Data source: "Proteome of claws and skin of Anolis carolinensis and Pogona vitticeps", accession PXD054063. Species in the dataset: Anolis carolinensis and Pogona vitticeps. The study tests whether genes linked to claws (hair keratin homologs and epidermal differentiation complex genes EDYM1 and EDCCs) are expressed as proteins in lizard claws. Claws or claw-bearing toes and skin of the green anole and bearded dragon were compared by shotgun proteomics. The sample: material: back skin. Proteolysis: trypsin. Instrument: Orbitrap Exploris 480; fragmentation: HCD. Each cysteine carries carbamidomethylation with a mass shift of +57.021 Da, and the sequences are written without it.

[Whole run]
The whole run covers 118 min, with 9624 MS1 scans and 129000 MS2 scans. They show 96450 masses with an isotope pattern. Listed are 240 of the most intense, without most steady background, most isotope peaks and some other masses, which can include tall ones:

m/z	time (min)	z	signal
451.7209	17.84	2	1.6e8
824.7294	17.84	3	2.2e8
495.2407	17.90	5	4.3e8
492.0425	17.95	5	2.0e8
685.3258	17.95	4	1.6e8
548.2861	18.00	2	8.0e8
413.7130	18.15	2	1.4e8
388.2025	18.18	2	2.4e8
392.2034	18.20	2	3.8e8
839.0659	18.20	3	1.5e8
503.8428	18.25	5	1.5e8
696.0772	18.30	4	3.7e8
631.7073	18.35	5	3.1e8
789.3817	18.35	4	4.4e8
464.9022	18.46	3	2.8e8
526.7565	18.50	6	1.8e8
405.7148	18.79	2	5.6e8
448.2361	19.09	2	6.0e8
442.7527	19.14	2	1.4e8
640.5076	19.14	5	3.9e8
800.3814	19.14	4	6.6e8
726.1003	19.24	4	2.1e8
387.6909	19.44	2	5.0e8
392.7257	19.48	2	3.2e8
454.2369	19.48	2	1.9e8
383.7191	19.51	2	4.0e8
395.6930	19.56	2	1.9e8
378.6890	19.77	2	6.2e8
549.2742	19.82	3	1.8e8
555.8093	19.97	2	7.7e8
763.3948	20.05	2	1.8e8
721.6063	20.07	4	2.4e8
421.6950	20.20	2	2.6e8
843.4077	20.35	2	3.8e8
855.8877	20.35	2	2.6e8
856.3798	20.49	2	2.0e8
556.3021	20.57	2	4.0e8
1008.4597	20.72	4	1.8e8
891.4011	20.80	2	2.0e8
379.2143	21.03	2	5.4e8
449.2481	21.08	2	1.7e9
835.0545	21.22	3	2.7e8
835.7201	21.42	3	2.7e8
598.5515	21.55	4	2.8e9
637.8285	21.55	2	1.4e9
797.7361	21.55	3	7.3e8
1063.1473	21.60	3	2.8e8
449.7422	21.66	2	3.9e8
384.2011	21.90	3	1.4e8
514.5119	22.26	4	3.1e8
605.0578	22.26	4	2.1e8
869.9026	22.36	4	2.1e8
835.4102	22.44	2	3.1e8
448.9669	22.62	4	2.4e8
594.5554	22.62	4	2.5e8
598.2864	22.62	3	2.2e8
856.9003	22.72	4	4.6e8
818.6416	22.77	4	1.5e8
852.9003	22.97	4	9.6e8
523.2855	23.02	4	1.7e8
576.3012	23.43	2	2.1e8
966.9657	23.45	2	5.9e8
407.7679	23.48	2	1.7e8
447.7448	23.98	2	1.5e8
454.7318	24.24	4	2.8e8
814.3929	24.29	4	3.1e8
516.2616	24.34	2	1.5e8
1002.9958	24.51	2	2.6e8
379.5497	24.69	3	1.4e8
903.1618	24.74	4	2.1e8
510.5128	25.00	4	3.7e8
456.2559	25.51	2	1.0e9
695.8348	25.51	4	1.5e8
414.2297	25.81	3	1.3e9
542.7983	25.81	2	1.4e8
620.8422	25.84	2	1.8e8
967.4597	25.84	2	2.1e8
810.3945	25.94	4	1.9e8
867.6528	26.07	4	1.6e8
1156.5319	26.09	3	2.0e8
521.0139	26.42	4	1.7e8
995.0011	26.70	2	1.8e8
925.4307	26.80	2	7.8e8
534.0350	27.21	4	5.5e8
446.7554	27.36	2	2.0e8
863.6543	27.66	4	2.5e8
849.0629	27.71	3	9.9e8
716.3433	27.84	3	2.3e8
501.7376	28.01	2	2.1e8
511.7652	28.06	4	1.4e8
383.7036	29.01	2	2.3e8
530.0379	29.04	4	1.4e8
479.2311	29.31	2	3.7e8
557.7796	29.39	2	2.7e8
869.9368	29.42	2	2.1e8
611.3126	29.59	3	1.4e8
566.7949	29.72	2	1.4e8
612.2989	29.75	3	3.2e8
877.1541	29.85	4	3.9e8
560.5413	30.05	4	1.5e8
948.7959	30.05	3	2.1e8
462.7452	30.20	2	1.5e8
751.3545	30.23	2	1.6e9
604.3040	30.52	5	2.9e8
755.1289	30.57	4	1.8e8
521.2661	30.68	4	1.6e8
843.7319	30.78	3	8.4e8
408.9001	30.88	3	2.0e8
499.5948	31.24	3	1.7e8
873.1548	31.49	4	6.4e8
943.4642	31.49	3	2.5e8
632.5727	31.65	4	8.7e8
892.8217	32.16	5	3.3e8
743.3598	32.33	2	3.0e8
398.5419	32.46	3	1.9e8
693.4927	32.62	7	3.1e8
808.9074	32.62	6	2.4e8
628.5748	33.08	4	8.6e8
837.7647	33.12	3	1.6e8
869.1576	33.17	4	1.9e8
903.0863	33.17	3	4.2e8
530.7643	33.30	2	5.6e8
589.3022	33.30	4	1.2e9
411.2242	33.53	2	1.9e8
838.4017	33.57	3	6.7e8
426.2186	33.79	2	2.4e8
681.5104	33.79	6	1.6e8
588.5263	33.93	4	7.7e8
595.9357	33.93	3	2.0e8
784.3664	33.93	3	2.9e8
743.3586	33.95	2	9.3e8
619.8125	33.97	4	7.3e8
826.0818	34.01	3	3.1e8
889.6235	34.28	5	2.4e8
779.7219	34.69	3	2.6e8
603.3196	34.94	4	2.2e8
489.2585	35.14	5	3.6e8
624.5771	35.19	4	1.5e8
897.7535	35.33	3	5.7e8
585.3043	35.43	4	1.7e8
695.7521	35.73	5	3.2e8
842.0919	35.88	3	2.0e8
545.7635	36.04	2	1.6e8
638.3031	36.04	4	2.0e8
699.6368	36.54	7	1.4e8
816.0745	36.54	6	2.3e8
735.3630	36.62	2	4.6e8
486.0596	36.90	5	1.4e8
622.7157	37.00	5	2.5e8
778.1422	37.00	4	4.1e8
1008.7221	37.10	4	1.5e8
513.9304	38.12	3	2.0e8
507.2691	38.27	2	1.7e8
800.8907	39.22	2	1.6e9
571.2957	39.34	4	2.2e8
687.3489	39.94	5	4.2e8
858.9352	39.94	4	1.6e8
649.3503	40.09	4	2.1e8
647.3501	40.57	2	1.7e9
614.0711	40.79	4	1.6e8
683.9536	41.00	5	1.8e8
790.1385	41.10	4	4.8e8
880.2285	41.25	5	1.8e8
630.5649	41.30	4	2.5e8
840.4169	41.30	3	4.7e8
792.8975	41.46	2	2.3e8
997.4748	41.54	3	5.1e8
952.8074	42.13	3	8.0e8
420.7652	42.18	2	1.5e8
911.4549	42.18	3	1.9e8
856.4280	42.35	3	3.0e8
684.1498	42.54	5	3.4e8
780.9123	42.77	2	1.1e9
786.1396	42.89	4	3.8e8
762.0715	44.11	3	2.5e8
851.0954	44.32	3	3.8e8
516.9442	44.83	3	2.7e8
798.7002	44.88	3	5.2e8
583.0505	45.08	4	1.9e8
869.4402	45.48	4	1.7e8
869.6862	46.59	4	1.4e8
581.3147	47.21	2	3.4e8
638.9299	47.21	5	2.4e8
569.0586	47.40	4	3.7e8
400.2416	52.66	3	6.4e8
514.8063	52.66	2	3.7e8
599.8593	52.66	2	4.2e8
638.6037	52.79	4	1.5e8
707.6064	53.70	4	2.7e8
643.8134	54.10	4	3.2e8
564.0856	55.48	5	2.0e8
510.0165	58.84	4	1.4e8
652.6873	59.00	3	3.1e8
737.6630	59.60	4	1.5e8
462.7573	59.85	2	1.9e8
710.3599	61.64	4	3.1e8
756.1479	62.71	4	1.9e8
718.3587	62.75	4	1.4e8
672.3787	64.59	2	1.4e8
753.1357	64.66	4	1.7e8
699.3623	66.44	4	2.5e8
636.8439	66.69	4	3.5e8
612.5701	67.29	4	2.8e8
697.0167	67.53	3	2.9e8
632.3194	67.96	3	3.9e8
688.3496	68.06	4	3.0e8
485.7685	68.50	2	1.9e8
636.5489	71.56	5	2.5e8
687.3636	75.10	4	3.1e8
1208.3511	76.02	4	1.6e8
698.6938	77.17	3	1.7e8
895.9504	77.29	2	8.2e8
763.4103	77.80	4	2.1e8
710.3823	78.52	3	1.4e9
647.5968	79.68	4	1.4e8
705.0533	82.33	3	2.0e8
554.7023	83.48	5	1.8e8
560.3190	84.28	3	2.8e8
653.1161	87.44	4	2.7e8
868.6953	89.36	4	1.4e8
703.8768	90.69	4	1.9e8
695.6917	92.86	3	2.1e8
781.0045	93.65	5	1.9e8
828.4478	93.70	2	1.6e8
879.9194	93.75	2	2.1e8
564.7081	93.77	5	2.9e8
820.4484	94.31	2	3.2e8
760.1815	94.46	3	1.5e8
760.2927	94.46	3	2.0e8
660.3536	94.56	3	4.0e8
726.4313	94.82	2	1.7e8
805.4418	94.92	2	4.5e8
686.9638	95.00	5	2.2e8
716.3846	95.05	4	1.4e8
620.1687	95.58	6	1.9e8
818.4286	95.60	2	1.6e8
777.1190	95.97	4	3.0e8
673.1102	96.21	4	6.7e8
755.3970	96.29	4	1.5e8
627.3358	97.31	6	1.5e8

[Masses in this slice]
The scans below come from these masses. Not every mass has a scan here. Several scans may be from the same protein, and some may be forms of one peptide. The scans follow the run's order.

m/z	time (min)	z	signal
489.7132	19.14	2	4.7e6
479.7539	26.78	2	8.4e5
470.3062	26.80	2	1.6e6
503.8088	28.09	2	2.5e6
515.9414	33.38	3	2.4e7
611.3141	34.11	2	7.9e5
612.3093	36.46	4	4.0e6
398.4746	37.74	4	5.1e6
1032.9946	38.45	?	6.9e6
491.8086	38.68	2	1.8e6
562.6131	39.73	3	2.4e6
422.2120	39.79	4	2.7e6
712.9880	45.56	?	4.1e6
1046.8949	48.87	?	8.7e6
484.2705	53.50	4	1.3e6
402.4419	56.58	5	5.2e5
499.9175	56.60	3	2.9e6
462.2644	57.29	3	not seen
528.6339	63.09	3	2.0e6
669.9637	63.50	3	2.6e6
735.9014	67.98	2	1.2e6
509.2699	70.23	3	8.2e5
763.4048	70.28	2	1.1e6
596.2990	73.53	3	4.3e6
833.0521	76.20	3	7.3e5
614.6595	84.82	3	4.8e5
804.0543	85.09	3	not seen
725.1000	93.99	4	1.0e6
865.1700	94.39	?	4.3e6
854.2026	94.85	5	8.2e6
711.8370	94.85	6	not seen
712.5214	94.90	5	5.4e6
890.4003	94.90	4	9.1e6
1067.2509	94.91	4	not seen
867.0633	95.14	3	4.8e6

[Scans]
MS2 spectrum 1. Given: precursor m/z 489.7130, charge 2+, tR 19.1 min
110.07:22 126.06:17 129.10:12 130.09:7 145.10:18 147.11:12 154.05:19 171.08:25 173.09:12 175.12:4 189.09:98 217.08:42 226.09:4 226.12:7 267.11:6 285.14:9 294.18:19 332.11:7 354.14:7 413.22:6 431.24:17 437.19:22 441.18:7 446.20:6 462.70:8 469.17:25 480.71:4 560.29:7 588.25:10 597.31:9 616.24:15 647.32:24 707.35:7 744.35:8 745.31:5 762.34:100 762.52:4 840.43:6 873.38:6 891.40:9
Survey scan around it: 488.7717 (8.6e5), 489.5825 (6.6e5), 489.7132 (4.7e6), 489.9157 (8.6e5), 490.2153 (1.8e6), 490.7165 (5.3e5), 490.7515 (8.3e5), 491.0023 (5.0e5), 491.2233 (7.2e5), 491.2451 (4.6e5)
ID: SEDSEHFK
Confidence in the match: almost certain
Also possible: none in contention
Peak identities: 147.11 is y1, 294.18 is y2, 431.24 is y3, 560.29 is y4, 647.32 is y5, 762.34 is y6, 891.40 is y7, 446.20 is y7 2+, 217.08 is b2, 332.11 is b3, 129.10 is y1-H2O, 130.09 is y1-NH3, 744.35 is y6-H2O, 745.31 is y6-NH3, 873.38 is y7-H2O, 437.19 is y7-H2O 2+, 189.09 is a2, 480.71 is parent-H2O 2+, 267.11 is EH internal, 285.14 is HF internal, 354.14 is SEH internal, 469.17 is DSEH internal, 110.07 is imm. H

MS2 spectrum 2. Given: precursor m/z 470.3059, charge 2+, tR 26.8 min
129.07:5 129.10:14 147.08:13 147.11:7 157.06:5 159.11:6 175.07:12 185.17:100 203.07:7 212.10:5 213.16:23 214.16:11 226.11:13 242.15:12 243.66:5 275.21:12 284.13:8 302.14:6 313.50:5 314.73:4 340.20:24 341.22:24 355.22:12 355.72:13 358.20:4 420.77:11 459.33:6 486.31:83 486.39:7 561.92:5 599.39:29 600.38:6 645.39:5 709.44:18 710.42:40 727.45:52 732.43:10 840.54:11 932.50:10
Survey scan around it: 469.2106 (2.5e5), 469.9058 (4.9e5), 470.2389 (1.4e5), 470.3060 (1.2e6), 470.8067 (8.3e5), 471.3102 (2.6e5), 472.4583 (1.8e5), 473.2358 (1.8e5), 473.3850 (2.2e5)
ID: VIQIPNKK
Confidence in the match: almost certain
Also possible: none in contention
Peak identities: 147.11 is y1, 275.21 is y2, 486.31 is y4, 243.66 is y4 2+, 599.39 is y5, 727.45 is y6, 840.54 is y7, 420.77 is y7 2+, 213.16 is b2, 341.22 is b3, 129.10 is y1-H2O, 710.42 is y6-NH3, 355.72 is y6-NH3 2+, 185.17 is a2, 212.10 is PN internal, 214.16 is IQ-CO internal, 242.15 is IQ internal, 340.20 is PNK internal

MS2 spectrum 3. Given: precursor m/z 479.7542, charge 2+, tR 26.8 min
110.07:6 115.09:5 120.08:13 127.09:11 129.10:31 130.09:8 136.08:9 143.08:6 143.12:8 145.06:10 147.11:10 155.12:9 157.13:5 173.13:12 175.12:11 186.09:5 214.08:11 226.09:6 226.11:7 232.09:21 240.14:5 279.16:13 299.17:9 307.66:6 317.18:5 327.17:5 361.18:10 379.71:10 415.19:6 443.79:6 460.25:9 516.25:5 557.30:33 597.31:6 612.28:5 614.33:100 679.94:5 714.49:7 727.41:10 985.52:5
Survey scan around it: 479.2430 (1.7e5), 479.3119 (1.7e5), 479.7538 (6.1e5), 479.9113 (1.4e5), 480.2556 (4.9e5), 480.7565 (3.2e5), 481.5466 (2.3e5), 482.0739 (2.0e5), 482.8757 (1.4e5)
ID: SGSIGPVGER
Confidence in the match: almost certain
Also possible: none in contention
Peak identities: 175.12 is y1, 361.18 is y3, 460.25 is y4, 557.30 is y5, 279.16 is y5 2+, 614.33 is y6, 307.66 is y6 2+, 727.41 is y7, 145.06 is b2, 232.09 is b3, 597.31 is y6-NH3, 214.08 is b3-H2O, 327.17 is b4-H2O

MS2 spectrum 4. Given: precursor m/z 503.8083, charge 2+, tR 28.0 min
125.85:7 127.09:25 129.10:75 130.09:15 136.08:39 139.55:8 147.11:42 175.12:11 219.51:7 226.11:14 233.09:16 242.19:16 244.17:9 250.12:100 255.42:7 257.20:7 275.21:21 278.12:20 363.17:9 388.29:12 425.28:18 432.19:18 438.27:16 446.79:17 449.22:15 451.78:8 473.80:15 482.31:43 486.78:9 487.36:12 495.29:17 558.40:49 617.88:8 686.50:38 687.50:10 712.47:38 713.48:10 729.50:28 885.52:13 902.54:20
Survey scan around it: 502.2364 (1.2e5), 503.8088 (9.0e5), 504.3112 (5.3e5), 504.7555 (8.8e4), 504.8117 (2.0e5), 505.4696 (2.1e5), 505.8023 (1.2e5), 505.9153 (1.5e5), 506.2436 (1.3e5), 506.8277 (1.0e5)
ID: NYK[+43.0058]AVLKK
Confidence in the match: highly likely
Also possible: none in contention
Peak identities: 147.11 is y1, 275.21 is y2, 388.29 is y3, 487.36 is y4, 558.40 is y5, 729.50 is y6, 446.79 is y7 2+, 278.12 is b2, 449.22 is b3, 129.10 is y1-H2O, 130.09 is y1-NH3, 257.20 is y2-H2O, 712.47 is y6-NH3, 438.27 is y7-NH3 2+, 432.19 is b3-NH3, 250.12 is a2, 495.29 is parent-NH3 2+, 242.19 is LK internal, 136.08 is imm. Y

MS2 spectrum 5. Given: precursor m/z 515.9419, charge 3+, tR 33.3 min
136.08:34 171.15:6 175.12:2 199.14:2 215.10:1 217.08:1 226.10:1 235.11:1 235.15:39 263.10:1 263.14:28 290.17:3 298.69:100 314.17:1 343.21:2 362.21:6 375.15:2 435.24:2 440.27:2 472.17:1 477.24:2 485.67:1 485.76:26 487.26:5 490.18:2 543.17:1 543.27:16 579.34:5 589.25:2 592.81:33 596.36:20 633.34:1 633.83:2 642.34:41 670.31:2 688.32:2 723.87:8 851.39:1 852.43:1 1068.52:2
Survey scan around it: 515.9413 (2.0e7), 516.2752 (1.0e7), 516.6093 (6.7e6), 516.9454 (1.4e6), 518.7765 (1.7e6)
ID: VYVVDTGTDPRAPR
Confidence in the match: almost certain
Also possible: none in contention
Peak identities: 175.12 is y1, 343.21 is y3, 596.36 is y5, 298.69 is y5 2+, 435.24 is y8 2+, 485.76 is y9 2+, 543.27 is y10 2+, 592.81 is y11 2+, 642.34 is y12 2+, 723.87 is y13 2+, 263.14 is b2, 362.21 is b3, 579.34 is y5-NH3, 290.17 is y5-NH3 2+, 852.43 is y8-NH3, 1068.52 is y10-NH3, 633.34 is y12-H2O 2+, 235.15 is a2, 171.15 is VV-CO internal, 199.14 is VV internal, 215.10 is VD internal, 217.08 is DT internal, 314.17 is VVD internal, 375.15 is DTGT internal, 477.24 is YVVD internal, 136.08 is imm. Y, 633.83 is y12-H2O 2+ 13C

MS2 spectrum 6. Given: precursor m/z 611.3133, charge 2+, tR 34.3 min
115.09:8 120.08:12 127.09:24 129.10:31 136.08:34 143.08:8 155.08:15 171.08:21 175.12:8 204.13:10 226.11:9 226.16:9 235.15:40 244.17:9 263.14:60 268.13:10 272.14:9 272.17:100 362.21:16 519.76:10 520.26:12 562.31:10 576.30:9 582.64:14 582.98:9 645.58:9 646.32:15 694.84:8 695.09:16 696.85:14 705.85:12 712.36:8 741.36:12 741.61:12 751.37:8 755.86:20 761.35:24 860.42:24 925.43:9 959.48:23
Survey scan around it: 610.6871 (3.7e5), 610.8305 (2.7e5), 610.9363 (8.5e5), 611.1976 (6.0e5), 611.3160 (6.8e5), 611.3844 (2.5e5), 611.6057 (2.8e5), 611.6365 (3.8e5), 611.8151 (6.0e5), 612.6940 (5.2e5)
Relative to scan 5, the neutral mass is about 324.19 Da lighter. Shared peaks include scan 5's b2, b3 and y1. Moved by the same mass: scan 5's y5 to 272.17 (y2 here).
ID: VYVVDTGTDPR
Confidence in the match: almost certain
Also possible: none in contention
Peak identities: 175.12 is y1, 272.17 is y2, 646.32 is y6, 761.35 is y7, 860.42 is y8, 959.48 is y9, 263.14 is b2, 362.21 is b3, 576.30 is b5, 235.15 is a2, 136.08 is imm. Y

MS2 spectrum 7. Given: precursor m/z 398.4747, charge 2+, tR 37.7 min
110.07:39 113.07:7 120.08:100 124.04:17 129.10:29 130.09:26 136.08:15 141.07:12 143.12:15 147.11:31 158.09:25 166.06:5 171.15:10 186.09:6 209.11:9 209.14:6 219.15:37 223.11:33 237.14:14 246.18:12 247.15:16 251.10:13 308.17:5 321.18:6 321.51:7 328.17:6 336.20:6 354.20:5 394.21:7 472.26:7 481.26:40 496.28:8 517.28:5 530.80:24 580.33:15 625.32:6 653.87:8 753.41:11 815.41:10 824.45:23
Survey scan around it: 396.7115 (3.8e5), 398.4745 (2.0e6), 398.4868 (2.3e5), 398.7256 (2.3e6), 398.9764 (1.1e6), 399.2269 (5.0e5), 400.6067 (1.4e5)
ID: unknown

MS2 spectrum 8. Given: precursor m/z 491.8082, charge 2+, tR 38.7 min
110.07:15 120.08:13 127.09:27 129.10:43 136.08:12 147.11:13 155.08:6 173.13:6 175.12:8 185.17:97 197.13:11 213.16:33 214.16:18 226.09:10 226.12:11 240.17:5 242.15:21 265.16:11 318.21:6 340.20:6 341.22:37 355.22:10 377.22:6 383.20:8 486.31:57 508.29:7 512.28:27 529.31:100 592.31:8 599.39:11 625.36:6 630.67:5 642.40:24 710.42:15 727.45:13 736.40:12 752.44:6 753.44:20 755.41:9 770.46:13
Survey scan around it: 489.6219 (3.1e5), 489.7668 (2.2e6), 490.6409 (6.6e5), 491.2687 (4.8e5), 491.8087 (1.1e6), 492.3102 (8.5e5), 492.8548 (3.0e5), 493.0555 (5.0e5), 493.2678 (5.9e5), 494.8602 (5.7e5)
Relative to scan 2, the neutral mass is about 43.00 Da heavier. The peaks in common include that scan's b2, b3 and y1. Moved by the same mass, divided by the ion's charge: scan 2's y2 to 318.21, y4 to 529.31, y4 2+ to 265.16, y5 to 642.40, y6 to 770.46.
ID: VIQIPNK[+43.0058]K
Confidence in the match: highly likely
Also possible: none in contention
Peak identities: 147.11 is y1, 318.21 is y2, 529.31 is y4, 265.16 is y4 2+, 642.40 is y5, 770.46 is y6, 213.16 is b2, 341.22 is b3, 129.10 is y1-H2O, 512.28 is y4-NH3, 625.36 is y5-NH3, 753.44 is y6-NH3, 185.17 is a2, 214.16 is IQ-CO internal, 242.15 is IQ internal, 383.20 is PNK[+43.0058] internal

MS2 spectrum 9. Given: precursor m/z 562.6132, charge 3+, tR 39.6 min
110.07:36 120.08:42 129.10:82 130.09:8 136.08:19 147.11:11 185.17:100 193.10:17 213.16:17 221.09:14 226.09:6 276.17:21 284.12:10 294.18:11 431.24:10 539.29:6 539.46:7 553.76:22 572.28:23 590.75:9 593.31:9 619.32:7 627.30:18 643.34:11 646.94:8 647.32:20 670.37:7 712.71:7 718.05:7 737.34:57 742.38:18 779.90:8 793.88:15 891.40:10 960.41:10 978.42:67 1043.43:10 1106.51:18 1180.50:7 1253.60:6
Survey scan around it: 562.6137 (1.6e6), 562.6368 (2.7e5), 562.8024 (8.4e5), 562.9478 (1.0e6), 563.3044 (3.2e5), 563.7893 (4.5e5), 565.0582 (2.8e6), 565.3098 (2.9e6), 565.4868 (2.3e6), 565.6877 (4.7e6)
Relative to scan 1, this peptide measures about 707.41 Da heavier. The peaks in common include that scan's y1, y2, y3, y5 and y7.
ID: VIGYFKSEDSEHFK
Confidence in the match: almost certain
Also possible: none in contention
Peak identities: 147.11 is y1, 294.18 is y2, 431.24 is y3, 647.32 is y5, 891.40 is y7, 978.42 is y8, 1106.51 is y9, 553.76 is y9 2+, 1253.60 is y10, 627.30 is y10 2+, 737.34 is y12 2+, 793.88 is y13 2+, 213.16 is b2, 129.10 is y1-H2O, 130.09 is y1-NH3, 276.17 is y2-H2O, 960.41 is y8-H2O, 185.17 is a2, 193.10 is GY-CO internal, 221.09 is GY internal, 110.07 is imm. H, 120.08 is imm. F, 136.08 is imm. Y

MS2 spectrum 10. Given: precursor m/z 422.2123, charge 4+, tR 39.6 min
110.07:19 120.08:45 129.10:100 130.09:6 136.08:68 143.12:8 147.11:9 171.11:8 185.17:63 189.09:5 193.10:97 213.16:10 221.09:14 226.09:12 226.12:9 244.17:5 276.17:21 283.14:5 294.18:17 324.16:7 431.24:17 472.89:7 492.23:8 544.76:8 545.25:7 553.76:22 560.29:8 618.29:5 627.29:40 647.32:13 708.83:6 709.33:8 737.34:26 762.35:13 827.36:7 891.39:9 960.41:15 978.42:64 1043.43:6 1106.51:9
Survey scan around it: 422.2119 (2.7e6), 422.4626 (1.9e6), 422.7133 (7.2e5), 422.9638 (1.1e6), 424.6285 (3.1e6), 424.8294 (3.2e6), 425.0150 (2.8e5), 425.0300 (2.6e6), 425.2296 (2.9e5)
The same neutral mass as scan 9, at another charge and at about the same time. Shared peaks include that scan's y3, y5, y7, y8, y9, y9 2+, y10 2+ and y12 2+.
ID: VIGYFKSEDSEHFK
Confidence in the match: almost certain
Also possible: none in contention
Peak identities: 147.11 is y1, 294.18 is y2, 431.24 is y3, 560.29 is y4, 647.32 is y5, 324.16 is y5 2+, 762.35 is y6, 891.39 is y7, 978.42 is y8, 1106.51 is y9, 553.76 is y9 2+, 627.29 is y10 2+, 708.83 is y11 2+, 472.89 is y11 3+, 737.34 is y12 2+, 213.16 is b2, 129.10 is y1-H2O, 130.09 is y1-NH3, 276.17 is y2-H2O, 960.41 is y8-H2O, 544.76 is y9-H2O 2+, 545.25 is y9-NH3 2+, 618.29 is y10-H2O 2+, 185.17 is a2, 143.12 is IG-CO internal, 171.11 is IG internal, 193.10 is GY-CO internal, 221.09 is GY internal, 110.07 is imm. H, 120.08 is imm. F, 136.08 is imm. Y, 709.33 is y11 2+ 13C

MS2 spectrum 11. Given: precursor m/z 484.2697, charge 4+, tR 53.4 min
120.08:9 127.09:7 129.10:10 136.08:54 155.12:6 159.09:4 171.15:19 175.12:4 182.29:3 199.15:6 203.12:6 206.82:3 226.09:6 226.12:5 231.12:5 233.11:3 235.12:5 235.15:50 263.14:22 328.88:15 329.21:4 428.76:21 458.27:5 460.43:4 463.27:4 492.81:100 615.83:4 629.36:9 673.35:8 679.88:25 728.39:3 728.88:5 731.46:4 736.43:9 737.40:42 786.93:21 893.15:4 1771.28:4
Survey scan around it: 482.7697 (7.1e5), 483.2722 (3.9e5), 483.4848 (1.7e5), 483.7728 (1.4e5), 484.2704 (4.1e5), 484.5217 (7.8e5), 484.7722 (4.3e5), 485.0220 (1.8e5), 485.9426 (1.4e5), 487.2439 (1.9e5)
Against scan 5, this peptide measures about 388.25 Da heavier. Recurring here: scan 5's b2. Moved by the same mass, divided by the ion's charge: scan 5's y3 to 731.46 (y6 here), y5 2+ to 492.81 (y8 2+ here), y8 2+ to 629.36 (y11 2+ here), y9 2+ to 679.88 (y12 2+ here), y10 2+ to 737.40 (y13 2+ here).
ID: VYVVDTGTDPRAPRLFK
Confidence in the match: highly likely
Also possible: none in contention
Peak identities: 731.46 is y6, 492.81 is y8 2+, 328.88 is y8 3+, 629.36 is y11 2+, 679.88 is y12 2+, 737.40 is y13 2+, 786.93 is y14 2+, 263.14 is b2, 129.10 is y1-H2O, 728.39 is y13-H2O 2+, 728.88 is y13-NH3 2+, 235.15 is a2, 171.15 is VV-CO internal, 199.15 is VV internal, 120.08 is imm. F, 136.08 is imm. Y

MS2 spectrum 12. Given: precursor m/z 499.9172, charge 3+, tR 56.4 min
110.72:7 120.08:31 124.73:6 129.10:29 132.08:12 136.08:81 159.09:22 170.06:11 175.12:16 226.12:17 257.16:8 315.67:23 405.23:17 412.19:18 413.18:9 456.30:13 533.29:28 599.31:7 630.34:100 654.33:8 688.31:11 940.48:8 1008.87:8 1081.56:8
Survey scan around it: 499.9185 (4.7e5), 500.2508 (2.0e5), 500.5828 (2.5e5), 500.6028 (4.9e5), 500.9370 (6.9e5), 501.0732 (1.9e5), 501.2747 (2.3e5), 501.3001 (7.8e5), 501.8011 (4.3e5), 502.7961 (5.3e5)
ID: WDKQFYPQMVR
Confidence in the match: highly likely
Also possible: none in contention
Peak identities: 175.12 is y1, 405.23 is y3, 533.29 is y4, 630.34 is y5, 315.67 is y5 2+, 940.48 is y7, 257.16 is y2-NH3, 688.31 is b5-NH3, 120.08 is imm. F, 136.08 is imm. Y, 159.09 is imm. W

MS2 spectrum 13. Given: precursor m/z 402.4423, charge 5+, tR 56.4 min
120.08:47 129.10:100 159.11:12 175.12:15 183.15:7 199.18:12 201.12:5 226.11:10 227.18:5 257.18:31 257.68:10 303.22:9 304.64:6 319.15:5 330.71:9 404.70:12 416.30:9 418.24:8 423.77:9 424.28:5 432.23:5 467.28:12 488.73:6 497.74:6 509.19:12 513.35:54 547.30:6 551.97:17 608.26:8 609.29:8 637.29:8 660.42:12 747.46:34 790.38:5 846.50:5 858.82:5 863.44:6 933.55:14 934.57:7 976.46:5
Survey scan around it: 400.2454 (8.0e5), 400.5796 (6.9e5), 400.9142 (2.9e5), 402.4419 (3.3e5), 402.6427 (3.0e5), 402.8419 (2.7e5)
ID: IIKPCNHVLSVSFPIKR
Confidence in the match: highly likely
Also possible: none in contention
Peak identities: 175.12 is y1, 303.22 is y2, 416.30 is y3, 513.35 is y4, 257.18 is y4 2+, 660.42 is y5, 330.71 is y5 2+, 747.46 is y6, 423.77 is y7 2+, 933.55 is y8, 467.28 is y8 2+, 551.97 is y14 3+, 227.18 is b2, 432.23 is b7 2+, 199.18 is a2, 201.12 is LS internal, 509.19 is PCNH internal, 608.26 is PCNHV internal, 120.08 is imm. F

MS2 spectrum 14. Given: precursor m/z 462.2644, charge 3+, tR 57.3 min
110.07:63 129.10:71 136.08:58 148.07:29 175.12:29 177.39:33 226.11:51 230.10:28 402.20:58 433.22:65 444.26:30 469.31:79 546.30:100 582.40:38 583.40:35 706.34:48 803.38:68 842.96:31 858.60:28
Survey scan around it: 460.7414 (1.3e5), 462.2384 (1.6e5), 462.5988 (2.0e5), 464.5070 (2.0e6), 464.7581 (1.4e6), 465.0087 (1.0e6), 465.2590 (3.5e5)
ID: NKLILPCLGNSR
Confidence in the match: almost certain
Also possible: none in contention
Peak identities: 175.12 is y1, 433.22 is y4, 546.30 is y5, 706.34 is y6, 803.38 is y7, 402.20 is y7 2+, 469.31 is b4, 582.40 is b5

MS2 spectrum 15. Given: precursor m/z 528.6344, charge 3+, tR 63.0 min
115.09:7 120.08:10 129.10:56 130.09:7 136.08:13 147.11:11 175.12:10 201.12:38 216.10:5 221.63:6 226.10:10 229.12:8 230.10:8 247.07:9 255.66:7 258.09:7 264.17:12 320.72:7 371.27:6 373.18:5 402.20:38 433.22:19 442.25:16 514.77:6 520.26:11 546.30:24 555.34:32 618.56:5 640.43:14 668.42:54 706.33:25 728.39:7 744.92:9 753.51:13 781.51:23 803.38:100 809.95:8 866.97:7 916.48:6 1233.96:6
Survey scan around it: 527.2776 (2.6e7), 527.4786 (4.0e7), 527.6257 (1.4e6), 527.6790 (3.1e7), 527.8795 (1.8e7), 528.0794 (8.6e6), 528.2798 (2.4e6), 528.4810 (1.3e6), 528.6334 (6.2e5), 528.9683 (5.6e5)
Compared with scan 14, this peptide measures about 199.11 Da heavier. Recurring here: that scan's y1, y4, y5, y6, y7 and y7 2+. Moved by the same mass: that scan's b4 to 668.42 (b5 here), b5 to 781.51 (b6 here).
ID: RNK[+43.0058]LILPCLGNSR
Confidence in the match: more likely than not
Also possible: [+43.0058]-RNKLILPCLGNSR [less likely]
Peak identities (top candidate): 175.12 is y1, 433.22 is y4, 546.30 is y5, 706.33 is y6, 803.38 is y7, 402.20 is y7 2+, 916.48 is y8, 442.25 is b3, 221.63 is b3 2+, 555.34 is b4, 668.42 is b5, 781.51 is b6, 640.43 is a5, 753.51 is a6, 230.10 is PC-CO internal, 258.09 is PC internal

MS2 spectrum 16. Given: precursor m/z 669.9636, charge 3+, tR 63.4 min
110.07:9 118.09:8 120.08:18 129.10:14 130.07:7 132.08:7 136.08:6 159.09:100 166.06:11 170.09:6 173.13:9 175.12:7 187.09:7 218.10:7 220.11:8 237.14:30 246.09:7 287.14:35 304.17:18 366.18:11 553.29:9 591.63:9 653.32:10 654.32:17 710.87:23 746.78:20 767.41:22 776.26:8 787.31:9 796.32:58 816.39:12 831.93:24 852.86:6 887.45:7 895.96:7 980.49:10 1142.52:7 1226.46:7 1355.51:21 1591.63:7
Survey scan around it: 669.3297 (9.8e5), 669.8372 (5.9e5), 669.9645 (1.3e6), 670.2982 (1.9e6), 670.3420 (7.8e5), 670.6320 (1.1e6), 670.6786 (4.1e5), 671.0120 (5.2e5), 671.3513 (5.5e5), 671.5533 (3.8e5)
ID: VHEMRYPGGDCSSDIWV
Confidence in the match: almost certain
Also possible: none in contention
Peak identities: 118.09 is y1, 304.17 is y2, 237.14 is b2, 366.18 is b3, 653.32 is b5, 816.39 is b6, 1142.52 is b10, 1591.63 is b14, 796.32 is b14 2+, 852.86 is b15 2+, 787.31 is b14-H2O 2+, 110.07 is imm. H, 136.08 is imm. Y, 159.09 is imm. W

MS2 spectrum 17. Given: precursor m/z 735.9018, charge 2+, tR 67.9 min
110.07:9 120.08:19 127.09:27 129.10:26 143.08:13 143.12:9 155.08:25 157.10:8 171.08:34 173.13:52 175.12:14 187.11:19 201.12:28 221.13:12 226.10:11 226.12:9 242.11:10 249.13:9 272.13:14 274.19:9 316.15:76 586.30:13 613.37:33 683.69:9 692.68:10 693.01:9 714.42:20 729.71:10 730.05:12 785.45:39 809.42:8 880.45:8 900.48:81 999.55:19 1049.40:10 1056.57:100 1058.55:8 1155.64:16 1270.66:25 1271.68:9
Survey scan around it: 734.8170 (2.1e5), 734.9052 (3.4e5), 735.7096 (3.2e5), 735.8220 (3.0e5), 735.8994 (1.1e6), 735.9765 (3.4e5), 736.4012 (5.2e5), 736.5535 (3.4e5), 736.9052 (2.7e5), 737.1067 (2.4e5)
ID: SIDVGVDATPLEVR
Confidence in the match: almost certain
Also possible: none in contention
Peak identities: 175.12 is y1, 274.19 is y2, 613.37 is y5, 714.42 is y6, 785.45 is y7, 900.48 is y8, 999.55 is y9, 1056.57 is y10, 1155.64 is y11, 1270.66 is y12, 201.12 is b2, 316.15 is b3, 173.13 is a2, 129.10 is VG-CO internal, 157.10 is VG internal, 272.13 is DVG internal

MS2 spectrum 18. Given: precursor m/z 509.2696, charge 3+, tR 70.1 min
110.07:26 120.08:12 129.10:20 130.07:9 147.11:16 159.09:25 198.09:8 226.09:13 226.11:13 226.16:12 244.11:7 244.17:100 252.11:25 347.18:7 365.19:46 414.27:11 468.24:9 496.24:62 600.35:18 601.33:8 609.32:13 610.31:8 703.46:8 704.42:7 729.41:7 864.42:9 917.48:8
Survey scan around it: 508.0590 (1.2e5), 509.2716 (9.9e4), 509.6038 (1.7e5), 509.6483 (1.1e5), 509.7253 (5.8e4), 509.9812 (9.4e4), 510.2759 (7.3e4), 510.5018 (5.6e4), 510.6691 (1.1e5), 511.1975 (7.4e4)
ID: HNIMISTEWGIPK
Confidence in the match: almost certain
Also possible: none in contention
Peak identities: 147.11 is y1, 244.17 is y2, 414.27 is y4, 600.35 is y5, 917.48 is y8, 252.11 is b2, 365.19 is b3, 496.24 is b4, 609.32 is b5, 129.10 is y1-H2O, 226.16 is y2-H2O, 347.18 is b3-H2O, 468.24 is a4, 110.07 is imm. H, 159.09 is imm. W

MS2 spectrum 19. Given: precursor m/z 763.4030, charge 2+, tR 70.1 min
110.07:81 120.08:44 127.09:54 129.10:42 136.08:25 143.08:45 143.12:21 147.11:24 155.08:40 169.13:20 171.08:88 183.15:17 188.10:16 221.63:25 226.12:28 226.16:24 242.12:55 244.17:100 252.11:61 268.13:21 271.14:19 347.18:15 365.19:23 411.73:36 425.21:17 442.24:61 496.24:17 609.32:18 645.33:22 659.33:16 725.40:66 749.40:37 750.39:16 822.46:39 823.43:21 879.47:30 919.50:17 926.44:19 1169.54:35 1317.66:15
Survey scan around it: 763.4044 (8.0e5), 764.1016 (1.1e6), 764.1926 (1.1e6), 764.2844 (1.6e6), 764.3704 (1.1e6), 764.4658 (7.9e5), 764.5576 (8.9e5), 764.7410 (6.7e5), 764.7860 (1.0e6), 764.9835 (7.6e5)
The same neutral mass as scan 18, in a different charge state and at about the same time. Recurring here: scan 18's b2, b3, b4, b5, y1 and y2.
ID: HNIMISTEWGIPK
Confidence in the match: almost certain
Also possible: none in contention
Peak identities: 147.11 is y1, 244.17 is y2, 252.11 is b2, 365.19 is b3, 496.24 is b4, 609.32 is b5, 926.44 is b8, 1169.54 is b10, 129.10 is y1-H2O, 226.16 is y2-H2O, 347.18 is b3-H2O, 110.07 is imm. H

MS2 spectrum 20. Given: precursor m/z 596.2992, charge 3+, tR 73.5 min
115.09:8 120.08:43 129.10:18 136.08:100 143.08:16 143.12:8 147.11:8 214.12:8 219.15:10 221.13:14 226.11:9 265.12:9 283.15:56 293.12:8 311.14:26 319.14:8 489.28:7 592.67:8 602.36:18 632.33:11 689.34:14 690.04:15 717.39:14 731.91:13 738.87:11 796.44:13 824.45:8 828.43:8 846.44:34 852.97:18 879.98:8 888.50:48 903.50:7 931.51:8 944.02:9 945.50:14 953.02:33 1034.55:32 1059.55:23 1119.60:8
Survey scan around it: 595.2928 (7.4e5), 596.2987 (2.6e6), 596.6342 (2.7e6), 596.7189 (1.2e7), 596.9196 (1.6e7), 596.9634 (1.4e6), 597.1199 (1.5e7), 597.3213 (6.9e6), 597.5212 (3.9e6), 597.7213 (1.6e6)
ID: YFVNGFNVEDLGKER
Confidence in the match: almost certain
Also possible: none in contention
Peak identities: 489.28 is y4, 602.36 is y5, 717.39 is y6, 846.44 is y7, 945.50 is y8, 1059.55 is y9, 632.33 is y11 2+, 689.34 is y12 2+, 738.87 is y13 2+, 311.14 is b2, 828.43 is y7-H2O, 283.15 is a2, 214.12 is VN internal, 319.14 is NGF internal, 120.08 is imm. F, 136.08 is imm. Y

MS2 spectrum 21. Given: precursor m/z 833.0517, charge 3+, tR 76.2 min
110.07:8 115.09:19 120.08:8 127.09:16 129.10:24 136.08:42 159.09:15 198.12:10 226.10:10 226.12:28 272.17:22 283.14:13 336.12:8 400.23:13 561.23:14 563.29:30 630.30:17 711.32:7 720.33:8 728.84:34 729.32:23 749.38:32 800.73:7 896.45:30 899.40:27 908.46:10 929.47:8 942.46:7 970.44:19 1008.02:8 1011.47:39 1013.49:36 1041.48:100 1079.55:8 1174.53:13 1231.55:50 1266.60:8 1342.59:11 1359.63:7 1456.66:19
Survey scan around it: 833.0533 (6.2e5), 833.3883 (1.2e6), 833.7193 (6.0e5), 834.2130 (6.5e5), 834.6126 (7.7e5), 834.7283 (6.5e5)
ID: GTWERPGDAAPQGYDFWYQPR
Confidence in the match: almost certain
Also possible: none in contention
Peak identities: 272.17 is y2, 400.23 is y3, 563.29 is y4, 749.38 is y5, 896.45 is y6, 1011.47 is y7, 1174.53 is y8, 1231.55 is y9, 1359.63 is y10, 1456.66 is y11, 728.84 is y11 2+, 630.30 is b5, 899.40 is b8, 970.44 is b9, 1041.48 is b10, 1266.60 is b12, 1342.59 is y10-NH3, 720.33 is y11-NH3 2+, 1013.49 is a10, 198.12 is PQ-CO internal, 226.12 is PQ internal, 283.14 is PQG internal, 336.12 is GYD internal, 561.23 is PQGYD internal, 120.08 is imm. F, 136.08 is imm. Y, 159.09 is imm. W

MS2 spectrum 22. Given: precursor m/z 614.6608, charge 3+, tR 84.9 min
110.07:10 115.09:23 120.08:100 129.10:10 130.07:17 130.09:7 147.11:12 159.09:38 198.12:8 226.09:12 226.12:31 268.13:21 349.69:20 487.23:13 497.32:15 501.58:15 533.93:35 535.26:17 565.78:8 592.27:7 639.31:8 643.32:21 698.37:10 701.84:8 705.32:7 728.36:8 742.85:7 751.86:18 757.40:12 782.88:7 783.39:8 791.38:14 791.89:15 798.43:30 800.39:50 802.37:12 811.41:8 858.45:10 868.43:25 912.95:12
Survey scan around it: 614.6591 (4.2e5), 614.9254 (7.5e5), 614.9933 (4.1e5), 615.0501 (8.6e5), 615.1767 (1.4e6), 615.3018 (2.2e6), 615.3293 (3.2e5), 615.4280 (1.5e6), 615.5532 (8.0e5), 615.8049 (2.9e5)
ID: RLNIWDWTTHCLVK
Confidence in the match: highly likely
Also possible: none in contention
Peak identities: 147.11 is y1, 757.40 is y6, 858.45 is y7, 497.32 is b4, 798.43 is b6, 129.10 is y1-H2O, 130.09 is y1-NH3, 110.07 is imm. H, 159.09 is imm. W

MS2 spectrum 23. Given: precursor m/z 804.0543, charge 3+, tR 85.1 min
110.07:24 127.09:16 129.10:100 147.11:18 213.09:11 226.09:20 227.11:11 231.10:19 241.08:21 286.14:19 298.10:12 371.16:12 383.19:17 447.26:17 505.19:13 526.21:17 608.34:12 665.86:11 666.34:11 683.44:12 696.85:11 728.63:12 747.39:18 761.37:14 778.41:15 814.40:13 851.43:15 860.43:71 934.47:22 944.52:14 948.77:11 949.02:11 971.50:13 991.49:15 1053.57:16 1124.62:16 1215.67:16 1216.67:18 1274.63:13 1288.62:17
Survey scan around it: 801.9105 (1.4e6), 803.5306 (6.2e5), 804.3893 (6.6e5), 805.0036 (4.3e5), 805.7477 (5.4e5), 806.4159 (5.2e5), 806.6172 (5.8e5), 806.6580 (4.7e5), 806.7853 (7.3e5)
ID: EEGLDFPEYDGIDRVIDVNSK
Confidence in the match: highly likely
Also possible: none in contention
Peak identities: 147.11 is y1, 447.26 is y4, 1215.67 is y11, 608.34 is y11 2+, 665.86 is y12 2+, 747.39 is y13 2+, 860.43 is y15 2+, 991.49 is y17 2+, 129.10 is y1-H2O, 851.43 is y15-H2O 2+, 241.08 is b2-H2O, 298.10 is b3-H2O, 526.21 is b5-H2O, 231.10 is a2, 286.14 is GLD internal, 505.19 is PEYD internal, 1216.67 is y11 13C

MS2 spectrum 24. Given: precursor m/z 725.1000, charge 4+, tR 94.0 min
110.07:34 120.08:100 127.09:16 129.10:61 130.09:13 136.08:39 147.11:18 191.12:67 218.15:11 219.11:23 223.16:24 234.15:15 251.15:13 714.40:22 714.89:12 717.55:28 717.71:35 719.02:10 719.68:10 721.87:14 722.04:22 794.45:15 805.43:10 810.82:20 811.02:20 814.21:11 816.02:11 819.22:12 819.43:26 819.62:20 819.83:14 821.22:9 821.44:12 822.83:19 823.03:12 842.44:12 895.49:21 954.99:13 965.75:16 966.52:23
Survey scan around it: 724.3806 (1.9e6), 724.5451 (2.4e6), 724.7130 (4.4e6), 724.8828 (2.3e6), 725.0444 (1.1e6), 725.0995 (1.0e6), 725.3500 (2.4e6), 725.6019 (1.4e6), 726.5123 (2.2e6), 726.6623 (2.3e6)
ID: AFEDAAEEFHPYITFYATFDSKVAK
Confidence in the match: highly likely
Also possible: none in contention
Peak identities: 147.11 is y1, 218.15 is y2, 223.16 is y4 2+, 794.45 is y7, 895.49 is y8, 966.52 is y9, 722.04 is y18 3+, 219.11 is b2, 129.10 is y1-H2O, 130.09 is y1-NH3, 191.12 is a2, 110.07 is imm. H, 120.08 is imm. F, 136.08 is imm. Y

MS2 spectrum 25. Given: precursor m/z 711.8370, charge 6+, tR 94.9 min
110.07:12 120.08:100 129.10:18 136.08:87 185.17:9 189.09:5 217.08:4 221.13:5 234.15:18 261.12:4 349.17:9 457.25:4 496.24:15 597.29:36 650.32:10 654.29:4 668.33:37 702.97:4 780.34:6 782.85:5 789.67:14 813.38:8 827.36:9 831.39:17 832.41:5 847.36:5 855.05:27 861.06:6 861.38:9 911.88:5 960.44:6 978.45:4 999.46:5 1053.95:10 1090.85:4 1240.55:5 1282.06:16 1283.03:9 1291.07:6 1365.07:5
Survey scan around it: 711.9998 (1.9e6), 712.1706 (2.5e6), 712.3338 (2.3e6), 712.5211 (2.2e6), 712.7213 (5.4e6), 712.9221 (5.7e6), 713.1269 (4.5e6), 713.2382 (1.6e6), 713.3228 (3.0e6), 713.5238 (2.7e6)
ID: VIGYFKSEDSEHFKAFEDAAEEFHPYITFYATFDSK
Confidence in the match: about even
Also possible: none in contention
Peak identities: 234.15 is y2, 349.17 is y3, 496.24 is y4, 597.29 is y5, 668.33 is y6, 831.39 is y7, 978.45 is y8, 129.10 is y1-H2O, 650.32 is y6-H2O, 813.38 is y7-H2O, 185.17 is a2, 189.09 is SE-CO internal, 217.08 is SE internal, 261.12 is PY internal, 110.07 is imm. H, 120.08 is imm. F, 136.08 is imm. Y

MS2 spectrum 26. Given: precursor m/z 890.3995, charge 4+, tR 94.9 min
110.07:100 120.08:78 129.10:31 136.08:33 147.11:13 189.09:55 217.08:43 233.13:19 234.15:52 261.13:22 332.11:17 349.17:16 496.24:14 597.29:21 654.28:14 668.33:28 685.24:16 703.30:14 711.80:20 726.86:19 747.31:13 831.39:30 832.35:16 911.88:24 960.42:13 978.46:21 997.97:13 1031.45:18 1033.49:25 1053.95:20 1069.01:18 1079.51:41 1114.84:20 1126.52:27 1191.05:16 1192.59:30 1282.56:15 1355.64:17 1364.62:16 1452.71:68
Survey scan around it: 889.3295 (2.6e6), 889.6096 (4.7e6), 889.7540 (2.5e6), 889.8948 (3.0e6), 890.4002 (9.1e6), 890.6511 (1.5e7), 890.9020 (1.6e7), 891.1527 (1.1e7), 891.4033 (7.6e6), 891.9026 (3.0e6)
Compared with scan 1, this peptide measures about 2580.16 Da heavier. Shared peaks include that scan's b2, b3 and y1.
ID: SEDSEHFKAFEDAAEEFHPYITFYATFDSK
Confidence in the match: almost certain
Also possible: none in contention
Peak identities: 147.11 is y1, 234.15 is y2, 349.17 is y3, 496.24 is y4, 597.29 is y5, 668.33 is y6, 831.39 is y7, 978.46 is y8, 1079.51 is y9, 1192.59 is y10, 1355.64 is y11, 1452.71 is y12, 726.86 is y12 2+, 997.97 is y16 2+, 1033.49 is y17 2+, 1069.01 is y18 2+, 1126.52 is y19 2+, 1191.05 is y20 2+, 1114.84 is y28 3+, 217.08 is b2, 332.11 is b3, 685.24 is b6, 960.42 is b8, 1031.45 is b9, 654.28 is b11 2+, 711.80 is b12 2+, 747.31 is b13 2+, 911.88 is b16 2+, 1053.95 is b18 2+, 1364.62 is b23 2+, 129.10 is y1-H2O, 1282.56 is b22-NH3 2+, 189.09 is a2, 233.13 is PY-CO internal, 261.13 is PY internal, 110.07 is imm. H, 120.08 is imm. F, 136.08 is imm. Y

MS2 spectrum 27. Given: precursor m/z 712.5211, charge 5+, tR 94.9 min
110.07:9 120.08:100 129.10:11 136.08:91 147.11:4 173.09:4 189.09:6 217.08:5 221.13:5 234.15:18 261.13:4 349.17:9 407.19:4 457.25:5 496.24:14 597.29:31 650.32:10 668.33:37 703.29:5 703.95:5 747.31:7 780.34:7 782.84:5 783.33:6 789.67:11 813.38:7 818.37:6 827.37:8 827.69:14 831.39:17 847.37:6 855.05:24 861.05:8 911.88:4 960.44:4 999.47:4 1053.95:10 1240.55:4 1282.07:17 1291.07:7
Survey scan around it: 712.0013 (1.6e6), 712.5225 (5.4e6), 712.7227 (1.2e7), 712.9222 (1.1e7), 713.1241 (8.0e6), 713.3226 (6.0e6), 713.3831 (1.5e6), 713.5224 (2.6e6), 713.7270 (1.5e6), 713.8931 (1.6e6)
The same neutral mass as scan 26, in a different charge state and at about the same time. The peaks in common include scan 26's b18 2+, y1, y2, y3, y4, y5, y6 and y7.
ID: SEDSEHFKAFEDAAEEFHPYITFYATFDSK
Confidence in the match: almost certain
Also possible: none in contention
Peak identities: 147.11 is y1, 234.15 is y2, 349.17 is y3, 496.24 is y4, 597.29 is y5, 668.33 is y6, 831.39 is y7, 217.08 is b2, 747.31 is b13 2+, 782.84 is b14 2+, 847.37 is b15 2+, 911.88 is b16 2+, 1053.95 is b18 2+, 789.67 is b20 3+, 1240.55 is b21 2+, 827.37 is b21 3+, 1291.07 is b22 2+, 861.05 is b22 3+, 129.10 is y1-H2O, 650.32 is y6-H2O, 813.38 is y7-H2O, 407.19 is y7-H2O 2+, 960.44 is y8-H2O, 703.29 is b12-NH3 2+, 1282.07 is b22-H2O 2+, 189.09 is a2, 173.09 is AT internal, 261.13 is PY internal, 110.07 is imm. H, 120.08 is imm. F, 136.08 is imm. Y, 783.33 is b14 2+ 13C

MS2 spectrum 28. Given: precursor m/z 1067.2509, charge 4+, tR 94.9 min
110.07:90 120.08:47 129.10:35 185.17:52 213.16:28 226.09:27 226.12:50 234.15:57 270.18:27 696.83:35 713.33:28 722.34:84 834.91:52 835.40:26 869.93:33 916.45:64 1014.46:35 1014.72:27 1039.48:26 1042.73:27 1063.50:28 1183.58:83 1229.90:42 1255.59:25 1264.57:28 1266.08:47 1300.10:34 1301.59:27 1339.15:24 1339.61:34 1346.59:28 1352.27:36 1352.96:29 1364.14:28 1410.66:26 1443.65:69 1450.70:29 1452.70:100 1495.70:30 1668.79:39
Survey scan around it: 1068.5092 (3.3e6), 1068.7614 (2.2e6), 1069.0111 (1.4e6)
ID: VIGYFKSEDSEHFKAFEDAAEEFHPYITFYATFDSK
Confidence in the match: highly likely
Also possible: none in contention
Peak identities: 234.15 is y2, 1452.70 is y12, 1264.57 is y21 2+, 1300.10 is y22 2+, 1364.14 is y23 2+, 213.16 is b2, 270.18 is b3, 1255.59 is b11, 696.83 is b12 2+, 869.93 is b15 2+, 129.10 is y1-H2O, 185.17 is a2, 110.07 is imm. H, 120.08 is imm. F

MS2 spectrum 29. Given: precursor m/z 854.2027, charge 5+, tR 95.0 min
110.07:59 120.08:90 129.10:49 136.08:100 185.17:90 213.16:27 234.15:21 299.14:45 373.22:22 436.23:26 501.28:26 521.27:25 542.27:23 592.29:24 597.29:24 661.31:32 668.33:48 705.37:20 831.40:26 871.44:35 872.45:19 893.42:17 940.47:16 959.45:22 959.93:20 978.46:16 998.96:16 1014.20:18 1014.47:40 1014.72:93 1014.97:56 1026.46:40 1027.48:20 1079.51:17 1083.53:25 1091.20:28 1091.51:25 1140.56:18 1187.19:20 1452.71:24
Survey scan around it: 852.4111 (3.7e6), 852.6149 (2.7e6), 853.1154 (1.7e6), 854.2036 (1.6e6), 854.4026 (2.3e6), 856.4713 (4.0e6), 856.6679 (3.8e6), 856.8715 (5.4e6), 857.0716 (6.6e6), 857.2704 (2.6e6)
ID: VIGYFKSEDSEHFKAFEDAAEEFHPYITFYATFDSK at M+1
Confidence in the match: about even
Also possible: none in contention
Peak identities: 234.15 is y2, 597.29 is y5, 668.33 is y6, 831.40 is y7, 978.46 is y8, 1079.51 is y9, 1452.71 is y12, 213.16 is b2, 129.10 is y1-H2O, 185.17 is a2, 110.07 is imm. H, 120.08 is imm. F, 136.08 is imm. Y

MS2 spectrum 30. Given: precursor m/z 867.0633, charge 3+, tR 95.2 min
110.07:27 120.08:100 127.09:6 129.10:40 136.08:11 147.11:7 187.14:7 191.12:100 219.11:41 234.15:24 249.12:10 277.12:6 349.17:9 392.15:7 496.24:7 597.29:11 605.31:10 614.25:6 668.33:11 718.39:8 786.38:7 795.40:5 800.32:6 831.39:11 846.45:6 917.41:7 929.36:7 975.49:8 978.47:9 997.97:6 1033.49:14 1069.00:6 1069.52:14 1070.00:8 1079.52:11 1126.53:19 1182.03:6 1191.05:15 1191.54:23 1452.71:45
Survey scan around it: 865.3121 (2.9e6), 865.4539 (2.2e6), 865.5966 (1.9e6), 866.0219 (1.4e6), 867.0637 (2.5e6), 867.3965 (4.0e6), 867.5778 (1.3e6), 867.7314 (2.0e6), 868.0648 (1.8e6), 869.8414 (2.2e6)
Against scan 24, the neutral mass is about 298.20 Da lighter. The peaks in common include scan 24's b2 and y1. Moved by the same mass: scan 24's y7 to 496.24 (y4 here), y8 to 597.29 (y5 here), y9 to 668.33 (y6 here).
ID: AFEDAAEEFHPYITFYATFDSK
Confidence in the match: almost certain
Also possible: none in contention
Peak identities: 147.11 is y1, 234.15 is y2, 349.17 is y3, 496.24 is y4, 597.29 is y5, 668.33 is y6, 831.39 is y7, 978.47 is y8, 1079.52 is y9, 1452.71 is y12, 795.40 is y13 2+, 997.97 is y16 2+, 1033.49 is y17 2+, 1069.00 is y18 2+, 1126.53 is y19 2+, 1191.05 is y20 2+, 219.11 is b2, 129.10 is y1-H2O, 786.38 is y13-H2O 2+, 1182.03 is y20-H2O 2+, 191.12 is a2, 249.12 is TF internal, 277.12 is FE internal, 392.15 is FED internal, 110.07 is imm. H, 120.08 is imm. F, 136.08 is imm. Y, 1191.54 is y20 2+ 13C

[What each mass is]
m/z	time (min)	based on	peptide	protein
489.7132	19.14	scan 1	SEDSEHFK	CASQ1
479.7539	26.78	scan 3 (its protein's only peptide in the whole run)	SGSIGPVGER	Collagen alpha-1(XXIII) chain (A0ABM5FLC8) (rests on one peptide)
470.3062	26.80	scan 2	VIQIPNKK	Methanethiol oxidase (A0ABM5F4E6)
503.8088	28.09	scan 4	NYK[+43.0058]AVLKK	CASQ1
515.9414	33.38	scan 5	VYVVDTGTDPRAPR	Methanethiol oxidase (A0ABM5F4E6)
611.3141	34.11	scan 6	VYVVDTGTDPR	Methanethiol oxidase (A0ABM5F4E6)
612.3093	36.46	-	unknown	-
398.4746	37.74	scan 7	unknown	-
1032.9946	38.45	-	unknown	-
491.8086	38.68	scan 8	VIQIPNK[+43.0058]K	Methanethiol oxidase (A0ABM5F4E6)
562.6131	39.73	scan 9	VIGYFKSEDSEHFK	CASQ1
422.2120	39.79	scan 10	VIGYFKSEDSEHFK	CASQ1
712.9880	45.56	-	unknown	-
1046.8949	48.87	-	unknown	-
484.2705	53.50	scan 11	VYVVDTGTDPRAPRLFK	Methanethiol oxidase (A0ABM5F4E6)
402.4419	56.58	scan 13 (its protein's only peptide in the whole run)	IIKPCNHVLSVSFPIKR	GLUD1 (rests on one peptide)
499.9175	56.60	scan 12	WDKQFYPQMVR	Methanethiol oxidase (A0ABM5F4E6)
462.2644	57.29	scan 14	NKLILPCLGNSR	Methanethiol oxidase (A0ABM5F4E6)
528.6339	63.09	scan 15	RNK[+43.0058]LILPCLGNSR (site uncertain)	Methanethiol oxidase (A0ABM5F4E6)
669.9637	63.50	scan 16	VHEMRYPGGDCSSDIWV	Methanethiol oxidase (A0ABM5F4E6)
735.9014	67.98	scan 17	SIDVGVDATPLEVR	Methanethiol oxidase (A0ABM5F4E6)
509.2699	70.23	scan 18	HNIMISTEWGIPK	Methanethiol oxidase (A0ABM5F4E6)
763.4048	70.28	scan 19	HNIMISTEWGIPK	Methanethiol oxidase (A0ABM5F4E6)
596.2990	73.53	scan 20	YFVNGFNVEDLGKER	Methanethiol oxidase (A0ABM5F4E6)
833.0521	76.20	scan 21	GTWERPGDAAPQGYDFWYQPR	Methanethiol oxidase (A0ABM5F4E6)
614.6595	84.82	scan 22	RLNIWDWTTHCLVK	Methanethiol oxidase (A0ABM5F4E6)
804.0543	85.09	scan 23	EEGLDFPEYDGIDRVIDVNSK	CASQ1
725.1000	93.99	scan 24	AFEDAAEEFHPYITFYATFDSKVAK	CASQ1
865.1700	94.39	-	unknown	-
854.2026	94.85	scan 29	VIGYFKSEDSEHFKAFEDAAEEFHPYITFYATFDSK at M+1 (uncertain)	CASQ1, if the peptide is right
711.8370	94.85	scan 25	VIGYFKSEDSEHFKAFEDAAEEFHPYITFYATFDSK (uncertain)	CASQ1, if the peptide is right
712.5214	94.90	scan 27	SEDSEHFKAFEDAAEEFHPYITFYATFDSK	CASQ1
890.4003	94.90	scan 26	SEDSEHFKAFEDAAEEFHPYITFYATFDSK	CASQ1
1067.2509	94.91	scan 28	VIGYFKSEDSEHFKAFEDAAEEFHPYITFYATFDSK	CASQ1
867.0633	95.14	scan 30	AFEDAAEEFHPYITFYATFDSK	CASQ1

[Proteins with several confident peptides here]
- Scans 1, 4, 9, 10, 23, 24, 26, 27, 28 and 30: 8 peptides of Calsequestrin (CASQ1, A0A6J0U028). These scans cover residues 23-51 and 170-208 of its 389 residues. Scans 25 and 29 may belong here too.
- Scans 2, 5, 6, 8, 11, 12, 14, 15, 16, 17, 18, 19, 20, 21 and 22: 13 peptides of Methanethiol oxidase (LOC110081435, A0ABM5F4E6). These scans cover residues 73-102, 157-205, 209-236, 272-279, 391-401 and 438-454 of its 454 residues.